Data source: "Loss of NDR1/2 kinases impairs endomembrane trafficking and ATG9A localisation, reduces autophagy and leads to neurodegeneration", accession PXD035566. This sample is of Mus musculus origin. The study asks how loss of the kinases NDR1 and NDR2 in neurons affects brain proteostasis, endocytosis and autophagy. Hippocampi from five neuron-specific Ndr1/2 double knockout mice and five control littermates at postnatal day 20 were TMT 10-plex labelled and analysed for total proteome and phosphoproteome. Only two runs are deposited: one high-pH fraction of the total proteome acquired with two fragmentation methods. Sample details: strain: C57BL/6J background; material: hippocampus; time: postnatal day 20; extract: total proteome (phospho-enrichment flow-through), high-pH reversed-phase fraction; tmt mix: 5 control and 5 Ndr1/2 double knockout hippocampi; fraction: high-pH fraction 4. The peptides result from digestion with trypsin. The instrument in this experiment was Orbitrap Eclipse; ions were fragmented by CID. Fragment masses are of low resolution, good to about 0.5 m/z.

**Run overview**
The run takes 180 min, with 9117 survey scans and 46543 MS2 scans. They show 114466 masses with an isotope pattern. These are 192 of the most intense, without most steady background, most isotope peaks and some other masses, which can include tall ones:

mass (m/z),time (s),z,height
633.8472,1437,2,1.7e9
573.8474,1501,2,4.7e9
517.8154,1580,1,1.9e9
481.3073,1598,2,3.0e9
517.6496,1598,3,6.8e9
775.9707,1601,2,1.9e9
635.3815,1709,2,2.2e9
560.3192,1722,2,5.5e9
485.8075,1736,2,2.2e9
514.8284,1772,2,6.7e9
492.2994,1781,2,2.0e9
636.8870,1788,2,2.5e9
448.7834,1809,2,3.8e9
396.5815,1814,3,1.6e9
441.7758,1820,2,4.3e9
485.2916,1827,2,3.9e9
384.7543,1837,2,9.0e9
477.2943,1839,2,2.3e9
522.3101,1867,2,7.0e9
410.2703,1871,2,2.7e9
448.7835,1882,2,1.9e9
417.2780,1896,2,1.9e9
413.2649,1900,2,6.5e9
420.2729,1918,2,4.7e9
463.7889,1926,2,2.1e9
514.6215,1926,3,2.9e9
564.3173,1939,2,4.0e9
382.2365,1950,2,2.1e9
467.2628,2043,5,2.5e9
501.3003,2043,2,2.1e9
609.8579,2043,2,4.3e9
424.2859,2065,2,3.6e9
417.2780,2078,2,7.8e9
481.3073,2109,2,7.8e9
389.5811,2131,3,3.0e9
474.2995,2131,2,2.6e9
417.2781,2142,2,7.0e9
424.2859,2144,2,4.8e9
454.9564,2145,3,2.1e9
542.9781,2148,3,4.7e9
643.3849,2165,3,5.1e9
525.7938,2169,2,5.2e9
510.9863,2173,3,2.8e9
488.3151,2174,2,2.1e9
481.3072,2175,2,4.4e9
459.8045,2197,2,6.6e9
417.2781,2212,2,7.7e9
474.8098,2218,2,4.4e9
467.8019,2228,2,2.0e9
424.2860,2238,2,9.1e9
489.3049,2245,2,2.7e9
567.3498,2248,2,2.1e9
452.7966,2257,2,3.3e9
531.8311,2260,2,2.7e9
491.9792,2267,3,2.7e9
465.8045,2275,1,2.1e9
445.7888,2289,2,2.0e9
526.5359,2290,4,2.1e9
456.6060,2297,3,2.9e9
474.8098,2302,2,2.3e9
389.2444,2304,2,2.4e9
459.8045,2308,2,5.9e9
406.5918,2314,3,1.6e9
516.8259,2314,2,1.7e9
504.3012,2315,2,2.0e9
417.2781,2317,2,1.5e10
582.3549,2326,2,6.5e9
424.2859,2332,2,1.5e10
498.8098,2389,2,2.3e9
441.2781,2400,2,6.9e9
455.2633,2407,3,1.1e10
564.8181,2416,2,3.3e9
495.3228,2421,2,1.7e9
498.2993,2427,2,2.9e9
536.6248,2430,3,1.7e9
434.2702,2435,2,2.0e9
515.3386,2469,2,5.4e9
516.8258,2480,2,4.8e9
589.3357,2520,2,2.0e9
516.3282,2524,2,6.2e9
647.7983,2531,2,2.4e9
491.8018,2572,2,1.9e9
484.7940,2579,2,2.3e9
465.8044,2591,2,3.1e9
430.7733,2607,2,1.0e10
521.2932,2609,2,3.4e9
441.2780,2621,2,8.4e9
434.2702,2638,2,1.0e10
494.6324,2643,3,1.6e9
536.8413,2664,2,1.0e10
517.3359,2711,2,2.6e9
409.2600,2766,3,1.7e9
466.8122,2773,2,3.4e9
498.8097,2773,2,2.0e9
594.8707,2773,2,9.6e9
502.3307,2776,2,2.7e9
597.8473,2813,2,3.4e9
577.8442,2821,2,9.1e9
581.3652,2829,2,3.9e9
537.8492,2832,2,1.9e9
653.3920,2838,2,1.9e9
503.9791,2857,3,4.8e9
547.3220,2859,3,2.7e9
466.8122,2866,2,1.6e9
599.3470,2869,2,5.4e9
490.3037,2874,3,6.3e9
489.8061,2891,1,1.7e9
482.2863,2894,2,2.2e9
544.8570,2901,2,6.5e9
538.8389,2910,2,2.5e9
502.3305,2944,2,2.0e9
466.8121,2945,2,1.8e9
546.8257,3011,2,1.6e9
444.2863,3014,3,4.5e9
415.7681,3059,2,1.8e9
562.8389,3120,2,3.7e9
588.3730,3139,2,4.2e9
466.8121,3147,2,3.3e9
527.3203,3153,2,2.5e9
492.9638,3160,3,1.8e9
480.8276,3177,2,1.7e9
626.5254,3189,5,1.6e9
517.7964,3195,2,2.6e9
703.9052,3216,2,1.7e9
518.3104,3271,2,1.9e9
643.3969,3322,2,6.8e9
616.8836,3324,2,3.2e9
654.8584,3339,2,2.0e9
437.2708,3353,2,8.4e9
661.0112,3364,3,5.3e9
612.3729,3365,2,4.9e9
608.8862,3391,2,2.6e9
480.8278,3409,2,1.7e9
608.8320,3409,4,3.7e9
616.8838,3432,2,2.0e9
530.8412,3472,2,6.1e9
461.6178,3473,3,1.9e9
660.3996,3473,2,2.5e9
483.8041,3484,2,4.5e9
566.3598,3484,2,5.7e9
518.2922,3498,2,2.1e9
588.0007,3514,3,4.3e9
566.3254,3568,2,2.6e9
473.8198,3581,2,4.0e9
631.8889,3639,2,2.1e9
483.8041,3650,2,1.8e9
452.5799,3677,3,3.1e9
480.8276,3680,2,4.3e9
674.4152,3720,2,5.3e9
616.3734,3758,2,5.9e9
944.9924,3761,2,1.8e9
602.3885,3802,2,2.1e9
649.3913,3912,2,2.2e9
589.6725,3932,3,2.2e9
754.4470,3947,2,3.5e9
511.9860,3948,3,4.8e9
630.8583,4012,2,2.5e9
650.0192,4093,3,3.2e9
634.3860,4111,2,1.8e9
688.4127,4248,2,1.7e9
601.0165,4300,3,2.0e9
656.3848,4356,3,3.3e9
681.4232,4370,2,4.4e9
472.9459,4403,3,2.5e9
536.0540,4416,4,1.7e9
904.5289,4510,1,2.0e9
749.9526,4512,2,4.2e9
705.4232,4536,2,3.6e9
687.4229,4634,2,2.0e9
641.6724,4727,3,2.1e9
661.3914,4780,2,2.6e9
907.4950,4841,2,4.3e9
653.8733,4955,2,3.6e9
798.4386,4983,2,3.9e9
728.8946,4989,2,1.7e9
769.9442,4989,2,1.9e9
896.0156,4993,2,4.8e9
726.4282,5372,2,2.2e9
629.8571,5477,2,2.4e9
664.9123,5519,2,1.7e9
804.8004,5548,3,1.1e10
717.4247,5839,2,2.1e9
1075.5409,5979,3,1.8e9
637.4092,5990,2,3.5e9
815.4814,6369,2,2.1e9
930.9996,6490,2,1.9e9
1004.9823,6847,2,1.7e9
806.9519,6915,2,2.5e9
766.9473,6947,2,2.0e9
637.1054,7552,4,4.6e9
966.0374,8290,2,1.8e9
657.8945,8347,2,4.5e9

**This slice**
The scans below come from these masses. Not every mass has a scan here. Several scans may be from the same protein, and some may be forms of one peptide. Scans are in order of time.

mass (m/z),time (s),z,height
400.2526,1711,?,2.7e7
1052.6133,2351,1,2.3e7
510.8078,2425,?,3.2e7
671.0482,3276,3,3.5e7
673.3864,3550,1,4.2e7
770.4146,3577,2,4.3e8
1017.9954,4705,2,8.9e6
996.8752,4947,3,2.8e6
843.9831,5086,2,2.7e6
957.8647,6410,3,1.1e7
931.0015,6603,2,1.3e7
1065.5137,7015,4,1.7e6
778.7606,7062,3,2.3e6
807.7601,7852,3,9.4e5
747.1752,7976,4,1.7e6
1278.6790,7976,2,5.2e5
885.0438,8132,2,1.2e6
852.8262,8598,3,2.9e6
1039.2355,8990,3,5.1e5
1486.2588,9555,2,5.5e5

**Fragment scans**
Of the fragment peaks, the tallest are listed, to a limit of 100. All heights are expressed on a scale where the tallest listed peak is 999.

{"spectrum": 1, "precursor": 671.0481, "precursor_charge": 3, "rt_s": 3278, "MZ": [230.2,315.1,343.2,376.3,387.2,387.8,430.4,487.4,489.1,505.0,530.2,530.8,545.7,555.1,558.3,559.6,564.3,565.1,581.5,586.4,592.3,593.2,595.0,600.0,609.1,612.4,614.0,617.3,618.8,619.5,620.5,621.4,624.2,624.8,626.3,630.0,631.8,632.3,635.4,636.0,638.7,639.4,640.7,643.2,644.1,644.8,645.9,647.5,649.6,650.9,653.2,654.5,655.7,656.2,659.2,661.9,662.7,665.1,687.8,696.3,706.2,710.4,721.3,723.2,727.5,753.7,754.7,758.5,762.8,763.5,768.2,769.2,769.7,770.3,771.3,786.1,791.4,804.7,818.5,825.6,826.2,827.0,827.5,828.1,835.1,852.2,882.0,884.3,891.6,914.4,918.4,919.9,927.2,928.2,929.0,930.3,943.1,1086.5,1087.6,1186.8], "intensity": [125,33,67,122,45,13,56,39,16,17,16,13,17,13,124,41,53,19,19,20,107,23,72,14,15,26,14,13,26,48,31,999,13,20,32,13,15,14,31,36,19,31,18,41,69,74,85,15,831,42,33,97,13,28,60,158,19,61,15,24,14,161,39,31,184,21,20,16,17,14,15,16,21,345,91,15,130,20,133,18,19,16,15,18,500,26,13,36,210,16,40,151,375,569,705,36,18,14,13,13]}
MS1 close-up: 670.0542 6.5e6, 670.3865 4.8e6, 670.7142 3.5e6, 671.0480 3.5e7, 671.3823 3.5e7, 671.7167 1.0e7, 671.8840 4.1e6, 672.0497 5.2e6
Best candidate: [+229.1629]-ISGAPDK[+229.1629]YESEK[+229.1629] (secure)
Source protein: Myelin-associated glycoprotein (Mag, P20917)
Peak labels: b1 at 343.2; y1 at 376.3; b2 at 430.4; b4 at 558.3; b7 2+ at 564.3; y3 at 592.3; y3 isotope at 593.2; y6 2+ at 621.4; b8 2+ at 645.9; precursor-H2O 3+ at 665.1; b9 2+ at 710.4; y4 at 721.3; y8 2+ at 727.5; b6 at 770.3; b6 isotope at 771.3; y10 2+ at 791.4; b11 2+ at 818.5; y11 2+ at 835.1; y5 at 884.3

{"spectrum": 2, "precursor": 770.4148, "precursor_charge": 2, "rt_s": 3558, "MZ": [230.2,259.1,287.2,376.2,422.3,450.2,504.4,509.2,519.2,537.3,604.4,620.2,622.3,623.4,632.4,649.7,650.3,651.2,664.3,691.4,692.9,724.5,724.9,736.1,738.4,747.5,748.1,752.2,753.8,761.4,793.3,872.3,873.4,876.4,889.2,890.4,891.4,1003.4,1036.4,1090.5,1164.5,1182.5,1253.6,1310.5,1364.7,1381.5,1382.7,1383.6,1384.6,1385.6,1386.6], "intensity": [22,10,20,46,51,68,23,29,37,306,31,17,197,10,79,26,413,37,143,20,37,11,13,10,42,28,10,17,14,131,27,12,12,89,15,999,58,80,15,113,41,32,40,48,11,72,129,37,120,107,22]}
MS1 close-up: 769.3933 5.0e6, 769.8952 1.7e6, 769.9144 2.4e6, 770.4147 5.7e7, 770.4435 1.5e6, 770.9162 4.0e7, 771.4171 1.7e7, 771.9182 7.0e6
Best candidate: [+229.1629]-GYSIPEC[+57.0215]QK[+229.1629] (secure)
Source protein: Citrate synthase, mitochondrial (Cs, Q9CZU6)
Peak labels: b1 at 287.2; y1 at 376.2; a2 at 422.3; b2 at 450.2; y2 at 504.4; a3 at 509.2; b3-H2O at 519.2; b3 at 537.3; a4 at 622.3; b4-H2O at 632.4; b4 at 650.3; b4 isotope at 651.2; y3 at 664.3; b5 at 747.5; precursor-H2O 2+ at 761.4; y4 at 793.3; b6 at 876.4; y5 at 890.4; y5 isotope at 891.4; y6 at 1003.4; b7 at 1036.4; y7 at 1090.5; b8 at 1164.5; y8 at 1253.6

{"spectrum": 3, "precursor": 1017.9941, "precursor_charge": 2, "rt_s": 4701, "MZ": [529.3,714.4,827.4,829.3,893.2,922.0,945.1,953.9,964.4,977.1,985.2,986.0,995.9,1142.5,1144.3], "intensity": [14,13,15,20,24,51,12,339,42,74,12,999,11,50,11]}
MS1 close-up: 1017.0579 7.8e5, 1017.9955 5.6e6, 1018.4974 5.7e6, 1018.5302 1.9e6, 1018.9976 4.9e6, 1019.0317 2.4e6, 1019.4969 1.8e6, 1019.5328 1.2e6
Best candidate: [+229.1629]-TVVGQITVDMM[+31.9898]YGGM[+15.9949]R (outside chance); else [+229.1629]-TVVGQITVDM[+31.9898]MYGGM[+15.9949]R (outside chance); else [+229.1629]-TVVGQITVDM[+15.9949]M[+31.9898]YGGMR (outside chance)
Positional isomers that this scan does not fully resolve.
Source protein: Citrate synthase, mitochondrial (Cs, Q9CZU6), if the peptide is right
Peak labels (top candidate): b3 at 529.3; b5 at 714.4; b6 at 827.4; y7 at 893.2; b9 at 1142.5

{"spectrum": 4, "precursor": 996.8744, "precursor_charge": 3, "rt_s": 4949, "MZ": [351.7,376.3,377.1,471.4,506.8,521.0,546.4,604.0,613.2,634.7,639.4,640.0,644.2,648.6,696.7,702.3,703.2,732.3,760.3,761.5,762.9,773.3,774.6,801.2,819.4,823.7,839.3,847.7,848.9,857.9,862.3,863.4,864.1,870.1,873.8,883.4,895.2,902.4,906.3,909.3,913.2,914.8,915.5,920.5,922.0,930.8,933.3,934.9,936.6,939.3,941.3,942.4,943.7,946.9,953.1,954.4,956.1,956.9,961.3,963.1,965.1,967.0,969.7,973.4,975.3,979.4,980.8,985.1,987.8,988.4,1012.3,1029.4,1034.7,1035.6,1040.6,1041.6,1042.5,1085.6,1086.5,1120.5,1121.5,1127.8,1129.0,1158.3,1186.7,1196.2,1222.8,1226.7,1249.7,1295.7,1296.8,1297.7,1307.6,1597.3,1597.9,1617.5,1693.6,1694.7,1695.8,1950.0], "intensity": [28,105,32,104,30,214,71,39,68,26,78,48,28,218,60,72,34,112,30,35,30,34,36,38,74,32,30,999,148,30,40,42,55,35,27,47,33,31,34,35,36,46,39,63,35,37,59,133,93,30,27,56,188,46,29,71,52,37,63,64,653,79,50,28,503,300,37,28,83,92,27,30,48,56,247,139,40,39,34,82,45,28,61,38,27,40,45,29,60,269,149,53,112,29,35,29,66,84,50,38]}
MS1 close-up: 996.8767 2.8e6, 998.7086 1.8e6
Best candidate: [+229.1629]-K[+229.1629]DAPAVPSAPPSYEEATSGEGLK[+229.1629] (secure)
Source protein: Protein lifeguard 2 (Faim2, Q8K097)
Peak labels: b2 2+ at 351.7; y1 at 376.3; y1 isotope at 377.1; b5 2+ at 471.4; b6 2+ at 521.0; y3 at 546.4; b9 2+ at 648.6; b2 at 702.3; b2 isotope at 703.2; y5 at 732.3; y6 at 819.4; y14 2+ at 847.7; y7 at 920.5; b14 2+ at 934.9; y17 2+ at 975.3; b6 at 1040.6; b6 isotope at 1041.6; b17 2+ at 1085.6; y9 at 1120.5; y9 isotope at 1121.5; b18 2+ at 1129.0; y10 at 1249.7; b9 at 1295.7; b9 isotope at 1296.8; b22 2+ at 1307.6

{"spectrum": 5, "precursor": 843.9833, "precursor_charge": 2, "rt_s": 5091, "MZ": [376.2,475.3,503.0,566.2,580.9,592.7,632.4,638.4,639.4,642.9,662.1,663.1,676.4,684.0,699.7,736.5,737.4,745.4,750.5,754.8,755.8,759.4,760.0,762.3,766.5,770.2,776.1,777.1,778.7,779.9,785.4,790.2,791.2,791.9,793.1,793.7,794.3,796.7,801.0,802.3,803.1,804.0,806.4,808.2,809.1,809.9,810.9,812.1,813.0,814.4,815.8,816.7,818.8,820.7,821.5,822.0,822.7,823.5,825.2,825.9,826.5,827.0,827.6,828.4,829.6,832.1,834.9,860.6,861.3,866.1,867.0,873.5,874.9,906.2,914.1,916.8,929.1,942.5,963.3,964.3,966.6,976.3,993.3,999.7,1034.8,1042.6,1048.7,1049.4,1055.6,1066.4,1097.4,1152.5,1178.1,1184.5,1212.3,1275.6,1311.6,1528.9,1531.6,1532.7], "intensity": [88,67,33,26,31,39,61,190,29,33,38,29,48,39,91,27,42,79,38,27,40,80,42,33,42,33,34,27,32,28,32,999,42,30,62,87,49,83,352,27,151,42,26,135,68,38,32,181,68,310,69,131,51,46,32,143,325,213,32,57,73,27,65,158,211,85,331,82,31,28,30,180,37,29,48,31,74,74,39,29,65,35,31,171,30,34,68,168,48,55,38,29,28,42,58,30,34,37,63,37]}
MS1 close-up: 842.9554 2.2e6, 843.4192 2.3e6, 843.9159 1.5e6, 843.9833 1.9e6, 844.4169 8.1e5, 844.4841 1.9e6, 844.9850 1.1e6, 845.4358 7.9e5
Best candidate: [+229.1629]-C[+57.0215]LELQPNNLK[+229.1629] (probable)
Source protein: PEX5-related protein (Pex5l, Q8C437)
Peak labels: y1 at 376.2; a2 at 475.3; b3 at 632.4; b4 at 745.4; y5 at 814.4; precursor-H2O 2+ at 834.9; b5 at 873.5; y7 at 1055.6; b7-H2O at 1066.4; b9 at 1311.6

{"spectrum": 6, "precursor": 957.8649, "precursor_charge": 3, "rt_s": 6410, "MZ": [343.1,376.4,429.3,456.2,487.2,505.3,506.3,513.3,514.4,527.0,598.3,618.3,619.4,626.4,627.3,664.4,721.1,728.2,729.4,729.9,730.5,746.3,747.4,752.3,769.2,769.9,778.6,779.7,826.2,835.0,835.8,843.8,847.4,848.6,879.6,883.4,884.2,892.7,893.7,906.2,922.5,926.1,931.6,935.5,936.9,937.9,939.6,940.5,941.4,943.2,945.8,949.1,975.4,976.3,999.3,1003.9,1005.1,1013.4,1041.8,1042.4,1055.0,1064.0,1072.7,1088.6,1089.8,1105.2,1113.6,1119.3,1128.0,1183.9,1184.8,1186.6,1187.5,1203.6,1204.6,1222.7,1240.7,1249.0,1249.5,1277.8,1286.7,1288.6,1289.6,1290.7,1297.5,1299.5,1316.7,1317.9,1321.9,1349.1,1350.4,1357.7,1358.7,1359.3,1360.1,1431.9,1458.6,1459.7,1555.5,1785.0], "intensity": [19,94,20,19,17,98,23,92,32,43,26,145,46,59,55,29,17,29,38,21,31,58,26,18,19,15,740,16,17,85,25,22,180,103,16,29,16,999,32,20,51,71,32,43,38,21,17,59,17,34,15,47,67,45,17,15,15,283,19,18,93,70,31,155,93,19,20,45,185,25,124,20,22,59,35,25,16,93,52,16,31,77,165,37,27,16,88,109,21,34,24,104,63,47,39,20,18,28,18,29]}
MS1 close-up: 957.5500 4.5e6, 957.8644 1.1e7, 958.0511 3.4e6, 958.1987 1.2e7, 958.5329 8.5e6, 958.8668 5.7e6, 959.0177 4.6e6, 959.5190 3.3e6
Best candidate: [+229.1629]-AQALRGPETSSLDLDIQTQLEK[+229.1629] (secure)
Source protein: PEX5-related protein (Pex5l, Q8C437)
Peak labels: y1 or b5-H2O 2+ at 376.4; y2 at 505.3; y2 isotope at 506.3; y3 at 618.3; y3 isotope at 619.4; b11 2+ at 664.4; y4-NH3 at 729.4; y4 at 746.3; y4 isotope at 747.4; b13 2+ at 778.6; b14 2+ at 835.0; y5 at 847.4; y5 isotope at 848.6; b15-H2O 2+ at 883.4; b15 2+ at 892.7; b16 2+ at 949.1; b17 2+ at 1013.4; b18-NH3 2+ or b18-H2O 2+ at 1055.0; y7 at 1088.6; y7 isotope at 1089.8; b19 2+ at 1128.0; y8 at 1203.6; y8 isotope at 1204.6; b21 2+ at 1249.0; y9 at 1316.7

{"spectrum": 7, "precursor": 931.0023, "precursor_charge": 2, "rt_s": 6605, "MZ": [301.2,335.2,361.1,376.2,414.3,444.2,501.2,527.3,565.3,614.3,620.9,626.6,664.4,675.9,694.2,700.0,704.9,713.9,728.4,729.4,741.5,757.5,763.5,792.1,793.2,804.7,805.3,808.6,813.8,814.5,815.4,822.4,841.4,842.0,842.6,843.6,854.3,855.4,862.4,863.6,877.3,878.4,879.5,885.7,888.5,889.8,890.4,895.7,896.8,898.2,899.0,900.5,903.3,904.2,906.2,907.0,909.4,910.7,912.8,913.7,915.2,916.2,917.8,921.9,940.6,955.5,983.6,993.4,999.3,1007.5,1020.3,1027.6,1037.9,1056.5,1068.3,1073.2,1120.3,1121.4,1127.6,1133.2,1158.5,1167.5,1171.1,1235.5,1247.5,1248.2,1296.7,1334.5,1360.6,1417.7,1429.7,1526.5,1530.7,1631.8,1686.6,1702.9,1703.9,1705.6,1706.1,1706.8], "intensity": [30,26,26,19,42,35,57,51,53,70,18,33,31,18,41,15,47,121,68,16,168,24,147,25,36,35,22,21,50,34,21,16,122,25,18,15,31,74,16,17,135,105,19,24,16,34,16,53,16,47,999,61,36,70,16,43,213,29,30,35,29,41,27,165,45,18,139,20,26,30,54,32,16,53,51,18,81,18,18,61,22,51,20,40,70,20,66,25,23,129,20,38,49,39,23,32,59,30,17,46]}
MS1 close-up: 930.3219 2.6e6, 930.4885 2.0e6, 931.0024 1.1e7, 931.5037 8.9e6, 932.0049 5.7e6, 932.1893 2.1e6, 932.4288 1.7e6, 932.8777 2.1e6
Best candidate: [+229.1629]-TLGINLVQVETEC[+57.0215]R (secure)
Source protein: Coiled-coil domain-containing protein 22 (Ccdc22, Q9JIG7)
Peak labels: y2 at 335.2; b2 at 444.2; b3 at 501.2; y4 at 565.3; b4 at 614.3; y5 at 694.2; b5 at 728.4; b5 isotope at 729.4; y6 at 793.2; b6 at 841.4; y7-H2O at 903.3; y7-NH3 at 904.2; precursor-H2O 2+ at 921.9; b7 at 940.6; y8 at 1020.3; b9 at 1167.5; y10 at 1247.5; b10 at 1296.7; y11 at 1360.6; y12 at 1417.7; y13 at 1530.7

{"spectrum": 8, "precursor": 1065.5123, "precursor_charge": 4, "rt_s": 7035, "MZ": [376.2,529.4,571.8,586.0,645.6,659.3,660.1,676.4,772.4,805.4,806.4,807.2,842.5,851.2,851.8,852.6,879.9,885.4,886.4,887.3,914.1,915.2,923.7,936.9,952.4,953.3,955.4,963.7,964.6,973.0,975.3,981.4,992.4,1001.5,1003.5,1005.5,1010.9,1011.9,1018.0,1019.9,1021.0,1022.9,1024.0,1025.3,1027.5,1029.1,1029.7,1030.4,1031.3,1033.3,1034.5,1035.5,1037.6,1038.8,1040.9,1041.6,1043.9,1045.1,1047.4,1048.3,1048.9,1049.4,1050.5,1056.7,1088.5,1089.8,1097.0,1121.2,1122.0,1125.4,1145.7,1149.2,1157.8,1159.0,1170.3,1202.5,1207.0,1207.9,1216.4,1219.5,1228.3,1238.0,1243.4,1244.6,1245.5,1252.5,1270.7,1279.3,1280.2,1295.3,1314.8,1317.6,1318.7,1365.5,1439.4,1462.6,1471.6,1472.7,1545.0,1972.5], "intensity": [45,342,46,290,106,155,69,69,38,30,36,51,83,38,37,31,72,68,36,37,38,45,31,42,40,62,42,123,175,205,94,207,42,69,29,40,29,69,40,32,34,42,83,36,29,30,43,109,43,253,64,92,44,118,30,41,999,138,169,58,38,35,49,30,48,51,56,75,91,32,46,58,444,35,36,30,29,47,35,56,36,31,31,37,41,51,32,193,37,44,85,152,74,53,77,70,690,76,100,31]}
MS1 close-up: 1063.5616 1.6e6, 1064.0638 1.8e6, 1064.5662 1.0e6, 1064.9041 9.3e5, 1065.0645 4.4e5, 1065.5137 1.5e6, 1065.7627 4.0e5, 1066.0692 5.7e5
Best candidate: [+229.1629]-AVEFHEDLFPDTAGSVPASDAHM[+15.9949]WWAGDNQQVQK[+229.1629] isolated at M+1 (uncertain); else [+229.1629]-AVEFHEDLFPDTAGSVPASDAHMW[+15.9949]WAGDNQQVQK[+229.1629] isolated at M+1 (outside chance); else [+229.1629]-AVEFHEDLFPDTAGSVPASDAHMWW[+15.9949]AGDNQQVQK[+229.1629] isolated at M+1 (outside chance)
Positional isomers that this scan does not fully resolve.
Source protein: Coronin-7 (Coro7, Q9D2V7)
Peak labels (top candidate): y1 at 376.2; b3 or b7 2+ at 529.4; b8 2+ at 586.0; b9 2+ at 659.3; b4 at 676.4; y5-NH3 or b13-H2O 2+ at 842.5; b16 2+ at 973.0; y25-H2O 3+ at 975.3; y25 3+ at 981.4; y26 3+ or y15 2+ at 1030.4; b26 3+ at 1038.8; y7 at 1088.5; y8 at 1145.7; y18 2+ at 1157.8; y19 2+ at 1207.0; y21 2+ at 1279.3; y22 2+ at 1314.8; b9 at 1317.6; b9 isotope at 1318.7; y25 2+ at 1471.6; y26 2+ at 1545.0

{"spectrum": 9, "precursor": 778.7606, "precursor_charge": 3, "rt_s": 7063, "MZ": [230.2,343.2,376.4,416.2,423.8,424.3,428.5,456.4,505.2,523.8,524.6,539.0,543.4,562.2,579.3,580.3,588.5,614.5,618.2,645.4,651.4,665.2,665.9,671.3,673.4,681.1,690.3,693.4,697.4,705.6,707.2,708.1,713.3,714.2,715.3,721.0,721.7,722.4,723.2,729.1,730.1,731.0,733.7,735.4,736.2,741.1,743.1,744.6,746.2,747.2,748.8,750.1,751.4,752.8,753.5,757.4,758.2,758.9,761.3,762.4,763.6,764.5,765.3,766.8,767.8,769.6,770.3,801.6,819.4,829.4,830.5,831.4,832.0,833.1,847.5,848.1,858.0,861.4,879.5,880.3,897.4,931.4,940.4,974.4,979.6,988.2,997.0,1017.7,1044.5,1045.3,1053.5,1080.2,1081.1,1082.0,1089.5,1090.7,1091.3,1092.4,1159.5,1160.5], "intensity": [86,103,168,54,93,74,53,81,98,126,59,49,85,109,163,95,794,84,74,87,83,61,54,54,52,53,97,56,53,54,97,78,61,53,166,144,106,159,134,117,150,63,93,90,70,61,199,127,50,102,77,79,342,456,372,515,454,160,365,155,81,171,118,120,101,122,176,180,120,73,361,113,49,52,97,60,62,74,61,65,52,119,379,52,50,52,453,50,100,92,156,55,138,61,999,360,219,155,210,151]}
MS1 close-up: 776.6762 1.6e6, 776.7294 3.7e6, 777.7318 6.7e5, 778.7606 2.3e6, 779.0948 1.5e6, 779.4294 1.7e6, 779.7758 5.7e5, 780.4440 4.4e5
Best candidate: [+229.1629]-LLSATDTLDEAERQWK[+229.1629] (secure)
Source protein: Acetylcholinesterase (Ache, P21836)
Peak labels: b1 at 343.2; y1 at 376.4; y4 2+ at 423.8; a2 at 428.5; b2 at 456.4; y6 2+ at 523.8; b3 at 543.4; y2 at 562.2; y7 2+ at 588.5; b4 at 614.5; y3-NH3 at 673.4; y3 at 690.3; b5-H2O at 697.4; b5 at 715.3; y10 2+ at 752.8; y4-NH3 at 829.4; b6 at 830.5; b6 isotope at 831.4; b7 at 931.4; y14 2+ at 940.4; y15 2+ at 997.0; b8 at 1044.5; b9 at 1159.5; b9 isotope at 1160.5

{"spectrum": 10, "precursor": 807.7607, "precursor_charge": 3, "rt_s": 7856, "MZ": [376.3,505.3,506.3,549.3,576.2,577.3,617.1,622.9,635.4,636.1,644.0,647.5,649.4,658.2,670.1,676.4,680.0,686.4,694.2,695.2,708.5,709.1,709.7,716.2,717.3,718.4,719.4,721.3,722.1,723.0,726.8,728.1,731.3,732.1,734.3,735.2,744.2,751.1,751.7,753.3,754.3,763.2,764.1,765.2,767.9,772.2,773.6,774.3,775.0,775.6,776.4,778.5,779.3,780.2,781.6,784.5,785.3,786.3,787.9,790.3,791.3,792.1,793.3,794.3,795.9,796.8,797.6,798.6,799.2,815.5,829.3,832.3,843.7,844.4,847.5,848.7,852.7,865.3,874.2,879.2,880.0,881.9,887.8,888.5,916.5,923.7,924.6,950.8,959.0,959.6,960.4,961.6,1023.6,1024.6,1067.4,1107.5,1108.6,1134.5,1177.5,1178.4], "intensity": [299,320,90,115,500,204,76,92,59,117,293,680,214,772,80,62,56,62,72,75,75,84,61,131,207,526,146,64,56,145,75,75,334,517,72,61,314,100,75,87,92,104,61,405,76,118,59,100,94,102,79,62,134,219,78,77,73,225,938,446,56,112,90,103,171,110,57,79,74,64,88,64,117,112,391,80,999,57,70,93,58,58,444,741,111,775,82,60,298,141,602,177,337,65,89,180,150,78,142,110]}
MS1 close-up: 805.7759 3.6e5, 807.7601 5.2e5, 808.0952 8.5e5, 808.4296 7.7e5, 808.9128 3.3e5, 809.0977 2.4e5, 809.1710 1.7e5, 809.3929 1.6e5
Best candidate: [+229.1629]-EEEVVTFNHFLEAAAEK[+229.1629] (secure)
Source protein: Protein ZNF365 (Znf365, Q8BG89)
Peak labels: y1 at 376.3; y2 at 505.3; y2 isotope at 506.3; y3 at 576.2; y3 isotope at 577.3; y9 2+ at 622.9; y4 at 647.5; b9 2+ at 658.2; y10 2+ at 680.0; b4 at 716.2; y5 at 718.4; y5 isotope at 719.4; b10 2+ at 731.3; y11 2+ at 753.3; b11 2+ at 787.9; b5 at 815.5; y6 at 847.5; y6 isotope at 848.7; b12 2+ at 852.7; b13-H2O 2+ at 879.2; b13 2+ at 887.8; b6 at 916.5; b14 2+ at 923.7; y7 at 960.4; y7 isotope at 961.6; b16 2+ at 1023.6; y8 at 1107.5; y8 isotope at 1108.6; b8 at 1177.5; b8 isotope at 1178.4

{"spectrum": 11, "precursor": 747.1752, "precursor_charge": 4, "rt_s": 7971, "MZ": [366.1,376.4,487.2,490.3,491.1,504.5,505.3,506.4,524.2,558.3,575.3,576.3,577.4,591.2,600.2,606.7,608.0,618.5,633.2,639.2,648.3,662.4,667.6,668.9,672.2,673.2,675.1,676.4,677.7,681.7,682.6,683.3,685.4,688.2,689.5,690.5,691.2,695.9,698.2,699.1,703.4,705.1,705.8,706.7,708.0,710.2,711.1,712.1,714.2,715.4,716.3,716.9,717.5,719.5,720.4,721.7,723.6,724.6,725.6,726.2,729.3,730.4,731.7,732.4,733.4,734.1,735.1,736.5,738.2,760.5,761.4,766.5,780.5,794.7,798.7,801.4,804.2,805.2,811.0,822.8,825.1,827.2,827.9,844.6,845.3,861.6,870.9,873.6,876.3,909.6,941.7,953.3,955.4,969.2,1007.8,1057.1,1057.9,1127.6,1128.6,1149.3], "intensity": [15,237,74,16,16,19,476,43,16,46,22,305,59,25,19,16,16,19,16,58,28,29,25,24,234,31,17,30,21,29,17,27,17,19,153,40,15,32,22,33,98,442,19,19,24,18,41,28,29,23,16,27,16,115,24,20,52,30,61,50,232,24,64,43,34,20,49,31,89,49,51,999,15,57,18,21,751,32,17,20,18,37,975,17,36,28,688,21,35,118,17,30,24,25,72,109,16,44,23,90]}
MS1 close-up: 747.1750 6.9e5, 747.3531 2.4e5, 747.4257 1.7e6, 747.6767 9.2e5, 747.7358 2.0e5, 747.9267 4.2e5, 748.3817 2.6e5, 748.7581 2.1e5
Best candidate: [+229.1629]-AW[+15.9949]RHPDEPVLLEEPVVLALAEK[+229.1629] (uncertain); else [+229.1629]-AWRH[+15.9949]PDEPVLLEEPVVLALAEK[+229.1629] (outside chance); else [+229.1629]-AWRHP[+15.9949]DEPVLLEEPVVLALAEK[+229.1629] (outside chance); else [+229.1629]-AWRHPDEP[+15.9949]VLLEEPVVLALAEK[+229.1629] (outside chance)
Positional isomers that this scan does not fully resolve.
Source protein: Aldo-keto reductase family 1 member A1 (Akr1a1, Q9JII6), if the peptide is right
Peak labels (top candidate): y1 at 376.4; y2 at 505.3; y2 isotope at 506.4; y3 at 576.3; y3 isotope at 577.4; b15 3+ at 672.2; y4 at 689.5; y4 isotope at 690.5; b16 3+ or y11-H2O 2+ at 705.1; y5 at 760.5; b18 3+ at 766.5; b19 3+ at 804.2; y13 2+ at 827.2; b20 3+ at 827.9; b21 3+ at 870.9; y6 at 873.6; b13 2+ at 909.6; b16 2+ at 1057.1; b18 2+ at 1149.3

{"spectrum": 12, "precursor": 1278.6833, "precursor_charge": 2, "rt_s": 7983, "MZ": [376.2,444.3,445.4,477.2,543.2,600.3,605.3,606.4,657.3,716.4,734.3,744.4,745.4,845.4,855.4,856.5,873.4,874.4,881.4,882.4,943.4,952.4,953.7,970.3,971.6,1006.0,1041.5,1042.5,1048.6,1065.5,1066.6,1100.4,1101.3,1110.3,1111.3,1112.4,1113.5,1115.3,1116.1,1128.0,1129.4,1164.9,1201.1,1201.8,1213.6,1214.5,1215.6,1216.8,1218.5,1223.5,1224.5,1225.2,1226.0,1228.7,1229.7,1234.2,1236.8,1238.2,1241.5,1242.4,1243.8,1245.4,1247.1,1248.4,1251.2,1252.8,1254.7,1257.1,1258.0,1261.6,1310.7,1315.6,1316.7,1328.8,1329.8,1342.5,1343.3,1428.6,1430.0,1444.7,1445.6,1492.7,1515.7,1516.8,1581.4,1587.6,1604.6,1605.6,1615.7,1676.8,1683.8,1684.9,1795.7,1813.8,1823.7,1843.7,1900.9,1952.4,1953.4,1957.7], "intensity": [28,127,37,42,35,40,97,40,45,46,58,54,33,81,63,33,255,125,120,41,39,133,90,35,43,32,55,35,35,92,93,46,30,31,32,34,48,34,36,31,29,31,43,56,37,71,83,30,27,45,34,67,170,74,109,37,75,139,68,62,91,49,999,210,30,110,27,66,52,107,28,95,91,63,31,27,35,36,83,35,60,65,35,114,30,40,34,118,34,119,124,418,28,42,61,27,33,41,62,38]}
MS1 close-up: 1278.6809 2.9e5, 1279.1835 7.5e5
Best candidate: [+229.1629]-VDVGGSEPASLSYLAFEGATK[+229.1629] (secure)
Source protein: Exosome complex component RRP40 (Exosc3, Q7TQK4)
Peak labels: y1 at 376.2; b2 at 444.3; b2 isotope at 445.4; y2 at 477.2; b3 at 543.2; b4 at 600.3; y4 at 605.3; y4 isotope at 606.4; b5 at 657.3; y5 at 734.3; b6 at 744.4; b6 isotope at 745.4; a7 at 845.4; b7-H2O at 855.4; b7-H2O isotope at 856.5; b7 at 873.4; b7 isotope at 874.4; y6 at 881.4; y6 isotope at 882.4; y7 or b8-H2O at 952.4; b9 at 1041.5; b9 isotope at 1042.5; y8 at 1065.5; a11 at 1213.6; b11-H2O at 1223.5; b11-H2O isotope at 1224.5; y9 at 1228.7; b11 at 1241.5; b11 isotope at 1242.4; y10 at 1315.6; y10 isotope at 1316.7; y12 at 1515.7; b14 at 1604.6; y14 at 1683.8

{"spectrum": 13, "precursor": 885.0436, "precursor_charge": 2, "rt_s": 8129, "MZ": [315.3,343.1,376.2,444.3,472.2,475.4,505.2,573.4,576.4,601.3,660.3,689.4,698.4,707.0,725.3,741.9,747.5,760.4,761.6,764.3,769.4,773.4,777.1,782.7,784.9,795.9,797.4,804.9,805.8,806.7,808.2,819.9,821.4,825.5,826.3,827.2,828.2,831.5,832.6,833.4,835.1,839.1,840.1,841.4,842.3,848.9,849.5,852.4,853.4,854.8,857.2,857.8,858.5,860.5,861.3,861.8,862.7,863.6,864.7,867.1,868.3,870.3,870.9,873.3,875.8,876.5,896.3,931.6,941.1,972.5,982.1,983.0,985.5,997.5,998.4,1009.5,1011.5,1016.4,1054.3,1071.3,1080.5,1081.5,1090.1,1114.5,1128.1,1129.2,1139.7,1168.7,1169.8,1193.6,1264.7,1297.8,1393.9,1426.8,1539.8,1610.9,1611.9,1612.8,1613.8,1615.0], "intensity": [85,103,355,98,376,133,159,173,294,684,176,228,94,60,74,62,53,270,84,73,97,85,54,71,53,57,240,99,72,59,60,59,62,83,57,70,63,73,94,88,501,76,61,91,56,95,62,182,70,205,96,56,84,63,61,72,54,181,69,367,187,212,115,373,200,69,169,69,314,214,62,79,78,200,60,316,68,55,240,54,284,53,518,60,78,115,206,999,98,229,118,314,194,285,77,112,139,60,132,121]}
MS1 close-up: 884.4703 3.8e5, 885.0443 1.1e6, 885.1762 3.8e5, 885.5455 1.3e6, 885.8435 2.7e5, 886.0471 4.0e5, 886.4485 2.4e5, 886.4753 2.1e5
Best candidate: [+229.1629]-LEEPVVLALAEK[+229.1629] (secure)
Source protein: Aldo-keto reductase family 1 member A1 (Akr1a1, Q9JII6)
Peak labels: a1 at 315.3; b1 at 343.1; y1 at 376.2; a2 at 444.3; b2 at 472.2; y2 at 505.2; a3 at 573.4; y3 at 576.4; b3 at 601.3; y4 at 689.4; b4 at 698.4; y5 at 760.4; y5 isotope at 761.6; a5 at 769.4; b5 at 797.4; y6 at 873.3; precursor-H2O 2+ at 875.8; b6 at 896.3; y7 at 972.5; b7 at 1009.5; b8 at 1080.5; b8 isotope at 1081.5; y9 at 1168.7; y9 isotope at 1169.8; b9 at 1193.6; b10 at 1264.7; y10 at 1297.8; b11 at 1393.9; y11 at 1426.8

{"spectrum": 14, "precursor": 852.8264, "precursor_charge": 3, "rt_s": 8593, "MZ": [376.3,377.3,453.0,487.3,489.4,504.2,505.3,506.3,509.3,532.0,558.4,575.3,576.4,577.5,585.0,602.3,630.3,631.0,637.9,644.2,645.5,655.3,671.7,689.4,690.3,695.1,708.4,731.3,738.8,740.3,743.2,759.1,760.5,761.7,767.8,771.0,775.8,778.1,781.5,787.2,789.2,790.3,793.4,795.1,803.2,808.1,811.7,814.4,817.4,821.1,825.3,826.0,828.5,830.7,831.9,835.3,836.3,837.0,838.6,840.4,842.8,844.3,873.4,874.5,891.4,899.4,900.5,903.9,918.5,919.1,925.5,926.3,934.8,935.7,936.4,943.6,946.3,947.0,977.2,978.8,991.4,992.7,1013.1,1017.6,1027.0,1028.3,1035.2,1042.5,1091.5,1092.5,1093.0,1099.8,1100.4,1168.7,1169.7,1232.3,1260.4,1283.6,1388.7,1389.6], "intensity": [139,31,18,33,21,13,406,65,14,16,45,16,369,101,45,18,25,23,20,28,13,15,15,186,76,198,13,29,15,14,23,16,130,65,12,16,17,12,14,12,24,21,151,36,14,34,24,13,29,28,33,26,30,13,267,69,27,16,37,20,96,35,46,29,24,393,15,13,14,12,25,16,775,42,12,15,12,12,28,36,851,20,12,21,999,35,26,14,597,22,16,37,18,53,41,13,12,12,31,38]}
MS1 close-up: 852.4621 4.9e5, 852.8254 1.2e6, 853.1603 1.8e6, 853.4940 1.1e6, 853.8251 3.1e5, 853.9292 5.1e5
Compared with scan 13, this peptide measures about 787.38 Da heavier. Recurring here: that scan's y1, y2, y3, y4, y5 and y9. Shifted by that mass: scan 13's b3 to 1388.7 (b10 here).
Best candidate: [+229.1629]-HPDEPVLLEEPVVLALAEK[+229.1629] (secure)
Source protein: Aldo-keto reductase family 1 member A1 (Akr1a1, Q9JII6)
Peak labels: y1 at 376.3; y1 isotope at 377.3; y2 at 505.3; y2 isotope at 506.3; y3-H2O at 558.4; y3 at 576.4; y3 isotope at 577.5; y9 2+ at 585.0; b9 2+ at 630.3; y4 at 689.4; b10 2+ at 695.1; y5 at 760.5; y5 isotope at 761.7; b12 2+ at 793.4; b13 2+ at 842.8; b14 2+ at 899.4; b15 2+ at 934.8; b16 2+ at 991.4; b17 2+ at 1027.0; b18 2+ at 1091.5; y9 at 1168.7; y9 isotope at 1169.7; b10 at 1388.7

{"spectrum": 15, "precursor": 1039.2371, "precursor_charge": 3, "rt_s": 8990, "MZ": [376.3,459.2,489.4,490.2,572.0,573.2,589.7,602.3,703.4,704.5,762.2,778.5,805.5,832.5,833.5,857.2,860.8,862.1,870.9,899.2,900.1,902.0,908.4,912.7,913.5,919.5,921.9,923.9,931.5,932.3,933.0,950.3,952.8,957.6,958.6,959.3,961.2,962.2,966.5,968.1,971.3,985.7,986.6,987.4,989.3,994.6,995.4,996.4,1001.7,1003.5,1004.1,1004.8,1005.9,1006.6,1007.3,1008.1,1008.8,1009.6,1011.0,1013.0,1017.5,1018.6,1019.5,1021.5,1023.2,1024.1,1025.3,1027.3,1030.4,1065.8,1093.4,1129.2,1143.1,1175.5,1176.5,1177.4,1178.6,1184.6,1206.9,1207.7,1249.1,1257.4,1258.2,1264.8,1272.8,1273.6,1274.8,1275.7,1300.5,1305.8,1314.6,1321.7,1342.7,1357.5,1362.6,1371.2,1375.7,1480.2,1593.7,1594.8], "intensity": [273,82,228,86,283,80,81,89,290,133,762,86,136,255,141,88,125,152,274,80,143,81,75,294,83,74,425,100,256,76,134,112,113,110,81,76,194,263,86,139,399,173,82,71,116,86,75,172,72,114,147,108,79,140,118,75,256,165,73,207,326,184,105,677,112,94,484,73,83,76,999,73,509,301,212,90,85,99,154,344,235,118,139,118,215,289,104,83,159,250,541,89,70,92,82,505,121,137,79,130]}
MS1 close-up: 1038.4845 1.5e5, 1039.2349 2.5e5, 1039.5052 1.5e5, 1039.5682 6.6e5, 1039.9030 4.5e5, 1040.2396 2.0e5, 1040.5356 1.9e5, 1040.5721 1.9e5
Best candidate: [+229.1629]-RGEPPLSVLTQDSMTVEDVETLIK[+229.1629] (secure)
Source protein: H(+)/Cl(-) exchange transporter 4 (Clcn4, Q61418)
Peak labels: y1 at 376.3; y2 at 489.4; y2 isotope at 490.2; b3 at 572.0; b3 isotope at 573.2; b9 2+ at 589.7; y3 at 602.3; y4 at 703.4; y4 isotope at 704.5; b12 2+ at 762.2; b13 2+ at 805.5; y5 at 832.5; y5 isotope at 833.5; b14 2+ at 870.9; y14 2+ at 919.5; b15 2+ at 921.9; y6 at 931.5; y6 isotope at 932.3; b7 at 966.5; b16 2+ at 971.3; b18 2+ at 1093.4; b19 2+ at 1143.1; y8 at 1175.5; y8 isotope at 1176.5; b20 2+ at 1206.9; b21 2+ or y9-NH3 at 1257.4; y21 2+ at 1272.8; b22 2+ at 1314.6; y10 at 1375.7; y12 at 1593.7

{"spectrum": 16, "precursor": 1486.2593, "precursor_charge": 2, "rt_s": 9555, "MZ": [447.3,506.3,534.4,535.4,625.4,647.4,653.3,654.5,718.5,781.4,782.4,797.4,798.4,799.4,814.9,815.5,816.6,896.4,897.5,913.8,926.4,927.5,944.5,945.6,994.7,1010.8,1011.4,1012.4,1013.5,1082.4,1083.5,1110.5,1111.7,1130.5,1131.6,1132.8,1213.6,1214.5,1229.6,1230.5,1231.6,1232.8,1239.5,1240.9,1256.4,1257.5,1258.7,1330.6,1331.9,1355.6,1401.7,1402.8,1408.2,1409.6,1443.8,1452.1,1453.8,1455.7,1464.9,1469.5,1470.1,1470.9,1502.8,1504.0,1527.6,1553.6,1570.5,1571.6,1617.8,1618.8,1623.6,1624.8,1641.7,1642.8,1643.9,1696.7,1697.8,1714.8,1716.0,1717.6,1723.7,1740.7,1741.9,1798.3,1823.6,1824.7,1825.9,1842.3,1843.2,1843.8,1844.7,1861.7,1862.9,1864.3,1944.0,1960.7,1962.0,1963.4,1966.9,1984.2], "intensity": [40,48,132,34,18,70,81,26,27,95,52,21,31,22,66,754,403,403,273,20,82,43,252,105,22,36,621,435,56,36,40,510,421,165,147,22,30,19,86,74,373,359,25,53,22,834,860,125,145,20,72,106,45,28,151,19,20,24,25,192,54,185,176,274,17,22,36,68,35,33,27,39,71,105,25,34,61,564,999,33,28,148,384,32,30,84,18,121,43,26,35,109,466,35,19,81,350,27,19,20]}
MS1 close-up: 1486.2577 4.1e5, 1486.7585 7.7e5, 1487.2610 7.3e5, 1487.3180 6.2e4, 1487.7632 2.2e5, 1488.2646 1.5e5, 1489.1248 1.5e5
Best candidate: [+229.1629]-EFFQDDVFPDTAVTWEPALSAK[+229.1629] (secure)
Source protein: Coronin-7 (Coro7, Q9D2V7)
Peak labels: y2 at 447.3; b2 at 506.3; y3 at 534.4; y3 isotope at 535.4; a3 at 625.4; y4 at 647.4; b3 at 653.3; b3 isotope at 654.5; y5 at 718.5; b4 at 781.4; b4 isotope at 782.4; y6-H2O at 797.4; y6-NH3 at 798.4; y6 at 815.5; y6 isotope at 816.6; b5 at 896.4; b5 isotope at 897.5; y7-H2O at 926.4; y7 at 944.5; y7 isotope at 945.6; b6 at 1011.4; b6 isotope at 1012.4; a7 at 1082.4; b7 at 1110.5; b7 isotope at 1111.7; y8 at 1130.5; y8 isotope at 1131.6; y9-H2O at 1213.6; a8 at 1229.6; y9 at 1231.6; y9 isotope at 1232.8; b8-H2O at 1239.5; b8 at 1257.5; y10 at 1330.6; y11 at 1401.7; b10 at 1469.5; y12 at 1502.8; b11-NH3 at 1553.6; b11 at 1570.5; y13 at 1617.8; y13 isotope at 1618.8; b12-H2O at 1623.6; b12-NH3 at 1624.8; b12 at 1641.7; y14-NH3 at 1697.8; y14 at 1714.8; b13-NH3 at 1723.7; b13 at 1740.7; b14-NH3 at 1824.7; b14-NH3 isotope at 1825.9; y15-H2O at 1843.8; y16-NH3 at 1944.0

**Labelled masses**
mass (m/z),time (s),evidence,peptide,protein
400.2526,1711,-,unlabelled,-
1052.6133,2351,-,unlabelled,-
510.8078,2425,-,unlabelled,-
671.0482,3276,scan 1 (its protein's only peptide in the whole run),[+229.1629]-ISGAPDK[+229.1629]YESEK[+229.1629],Mag (rests on one peptide)
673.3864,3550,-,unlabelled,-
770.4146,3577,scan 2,[+229.1629]-GYSIPEC[+57.0215]QK[+229.1629],Cs
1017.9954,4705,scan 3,[+229.1629]-TVVGQITVDMM[+31.9898]YGGM[+15.9949]R (only a guess),"Cs, if the peptide is right"
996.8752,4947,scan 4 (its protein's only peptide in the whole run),[+229.1629]-K[+229.1629]DAPAVPSAPPSYEEATSGEGLK[+229.1629],Faim2 (rests on one peptide)
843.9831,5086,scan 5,[+229.1629]-C[+57.0215]LELQPNNLK[+229.1629],Pex5l
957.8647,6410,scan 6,[+229.1629]-AQALRGPETSSLDLDIQTQLEK[+229.1629],Pex5l
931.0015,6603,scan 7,[+229.1629]-TLGINLVQVETEC[+57.0215]R,Ccdc22
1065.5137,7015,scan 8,[+229.1629]-AVEFHEDLFPDTAGSVPASDAHM[+15.9949]WWAGDNQQVQK[+229.1629] isolated at M+1 (site uncertain),Coro7
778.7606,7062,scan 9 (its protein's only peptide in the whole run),[+229.1629]-LLSATDTLDEAERQWK[+229.1629],Ache (rests on one peptide)
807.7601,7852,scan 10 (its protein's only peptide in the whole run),[+229.1629]-EEEVVTFNHFLEAAAEK[+229.1629],Znf365 (rests on one peptide)
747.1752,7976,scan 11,[+229.1629]-AW[+15.9949]RHPDEPVLLEEPVVLALAEK[+229.1629] (only a guess),"Akr1a1, if the peptide is right"
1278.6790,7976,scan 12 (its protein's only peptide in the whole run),[+229.1629]-VDVGGSEPASLSYLAFEGATK[+229.1629],Exosc3 (rests on one peptide)
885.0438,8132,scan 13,[+229.1629]-LEEPVVLALAEK[+229.1629],Akr1a1
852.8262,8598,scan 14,[+229.1629]-HPDEPVLLEEPVVLALAEK[+229.1629],Akr1a1
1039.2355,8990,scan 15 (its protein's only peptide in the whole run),[+229.1629]-RGEPPLSVLTQDSMTVEDVETLIK[+229.1629],Clcn4 (rests on one peptide)
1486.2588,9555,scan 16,[+229.1629]-EFFQDDVFPDTAVTWEPALSAK[+229.1629],Coro7

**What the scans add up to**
- Scans 5 and 6: 2 peptides of PEX5-related protein (Pex5l, Q8C437). These scans cover residues 96-117 and 327-336 of its 567 residues.
- Scans 8 and 16: 2 peptides of Coronin-7 (Coro7, Q9D2V7). These scans cover residues 349-382 and 818-839 of its 922 residues.
- Scans 13 and 14: 2 peptides of Aldo-keto reductase family 1 member A1 (Akr1a1, Q9JII6). These scans cover residues 222-240 of its 325 residues. Scan 11 may belong here too.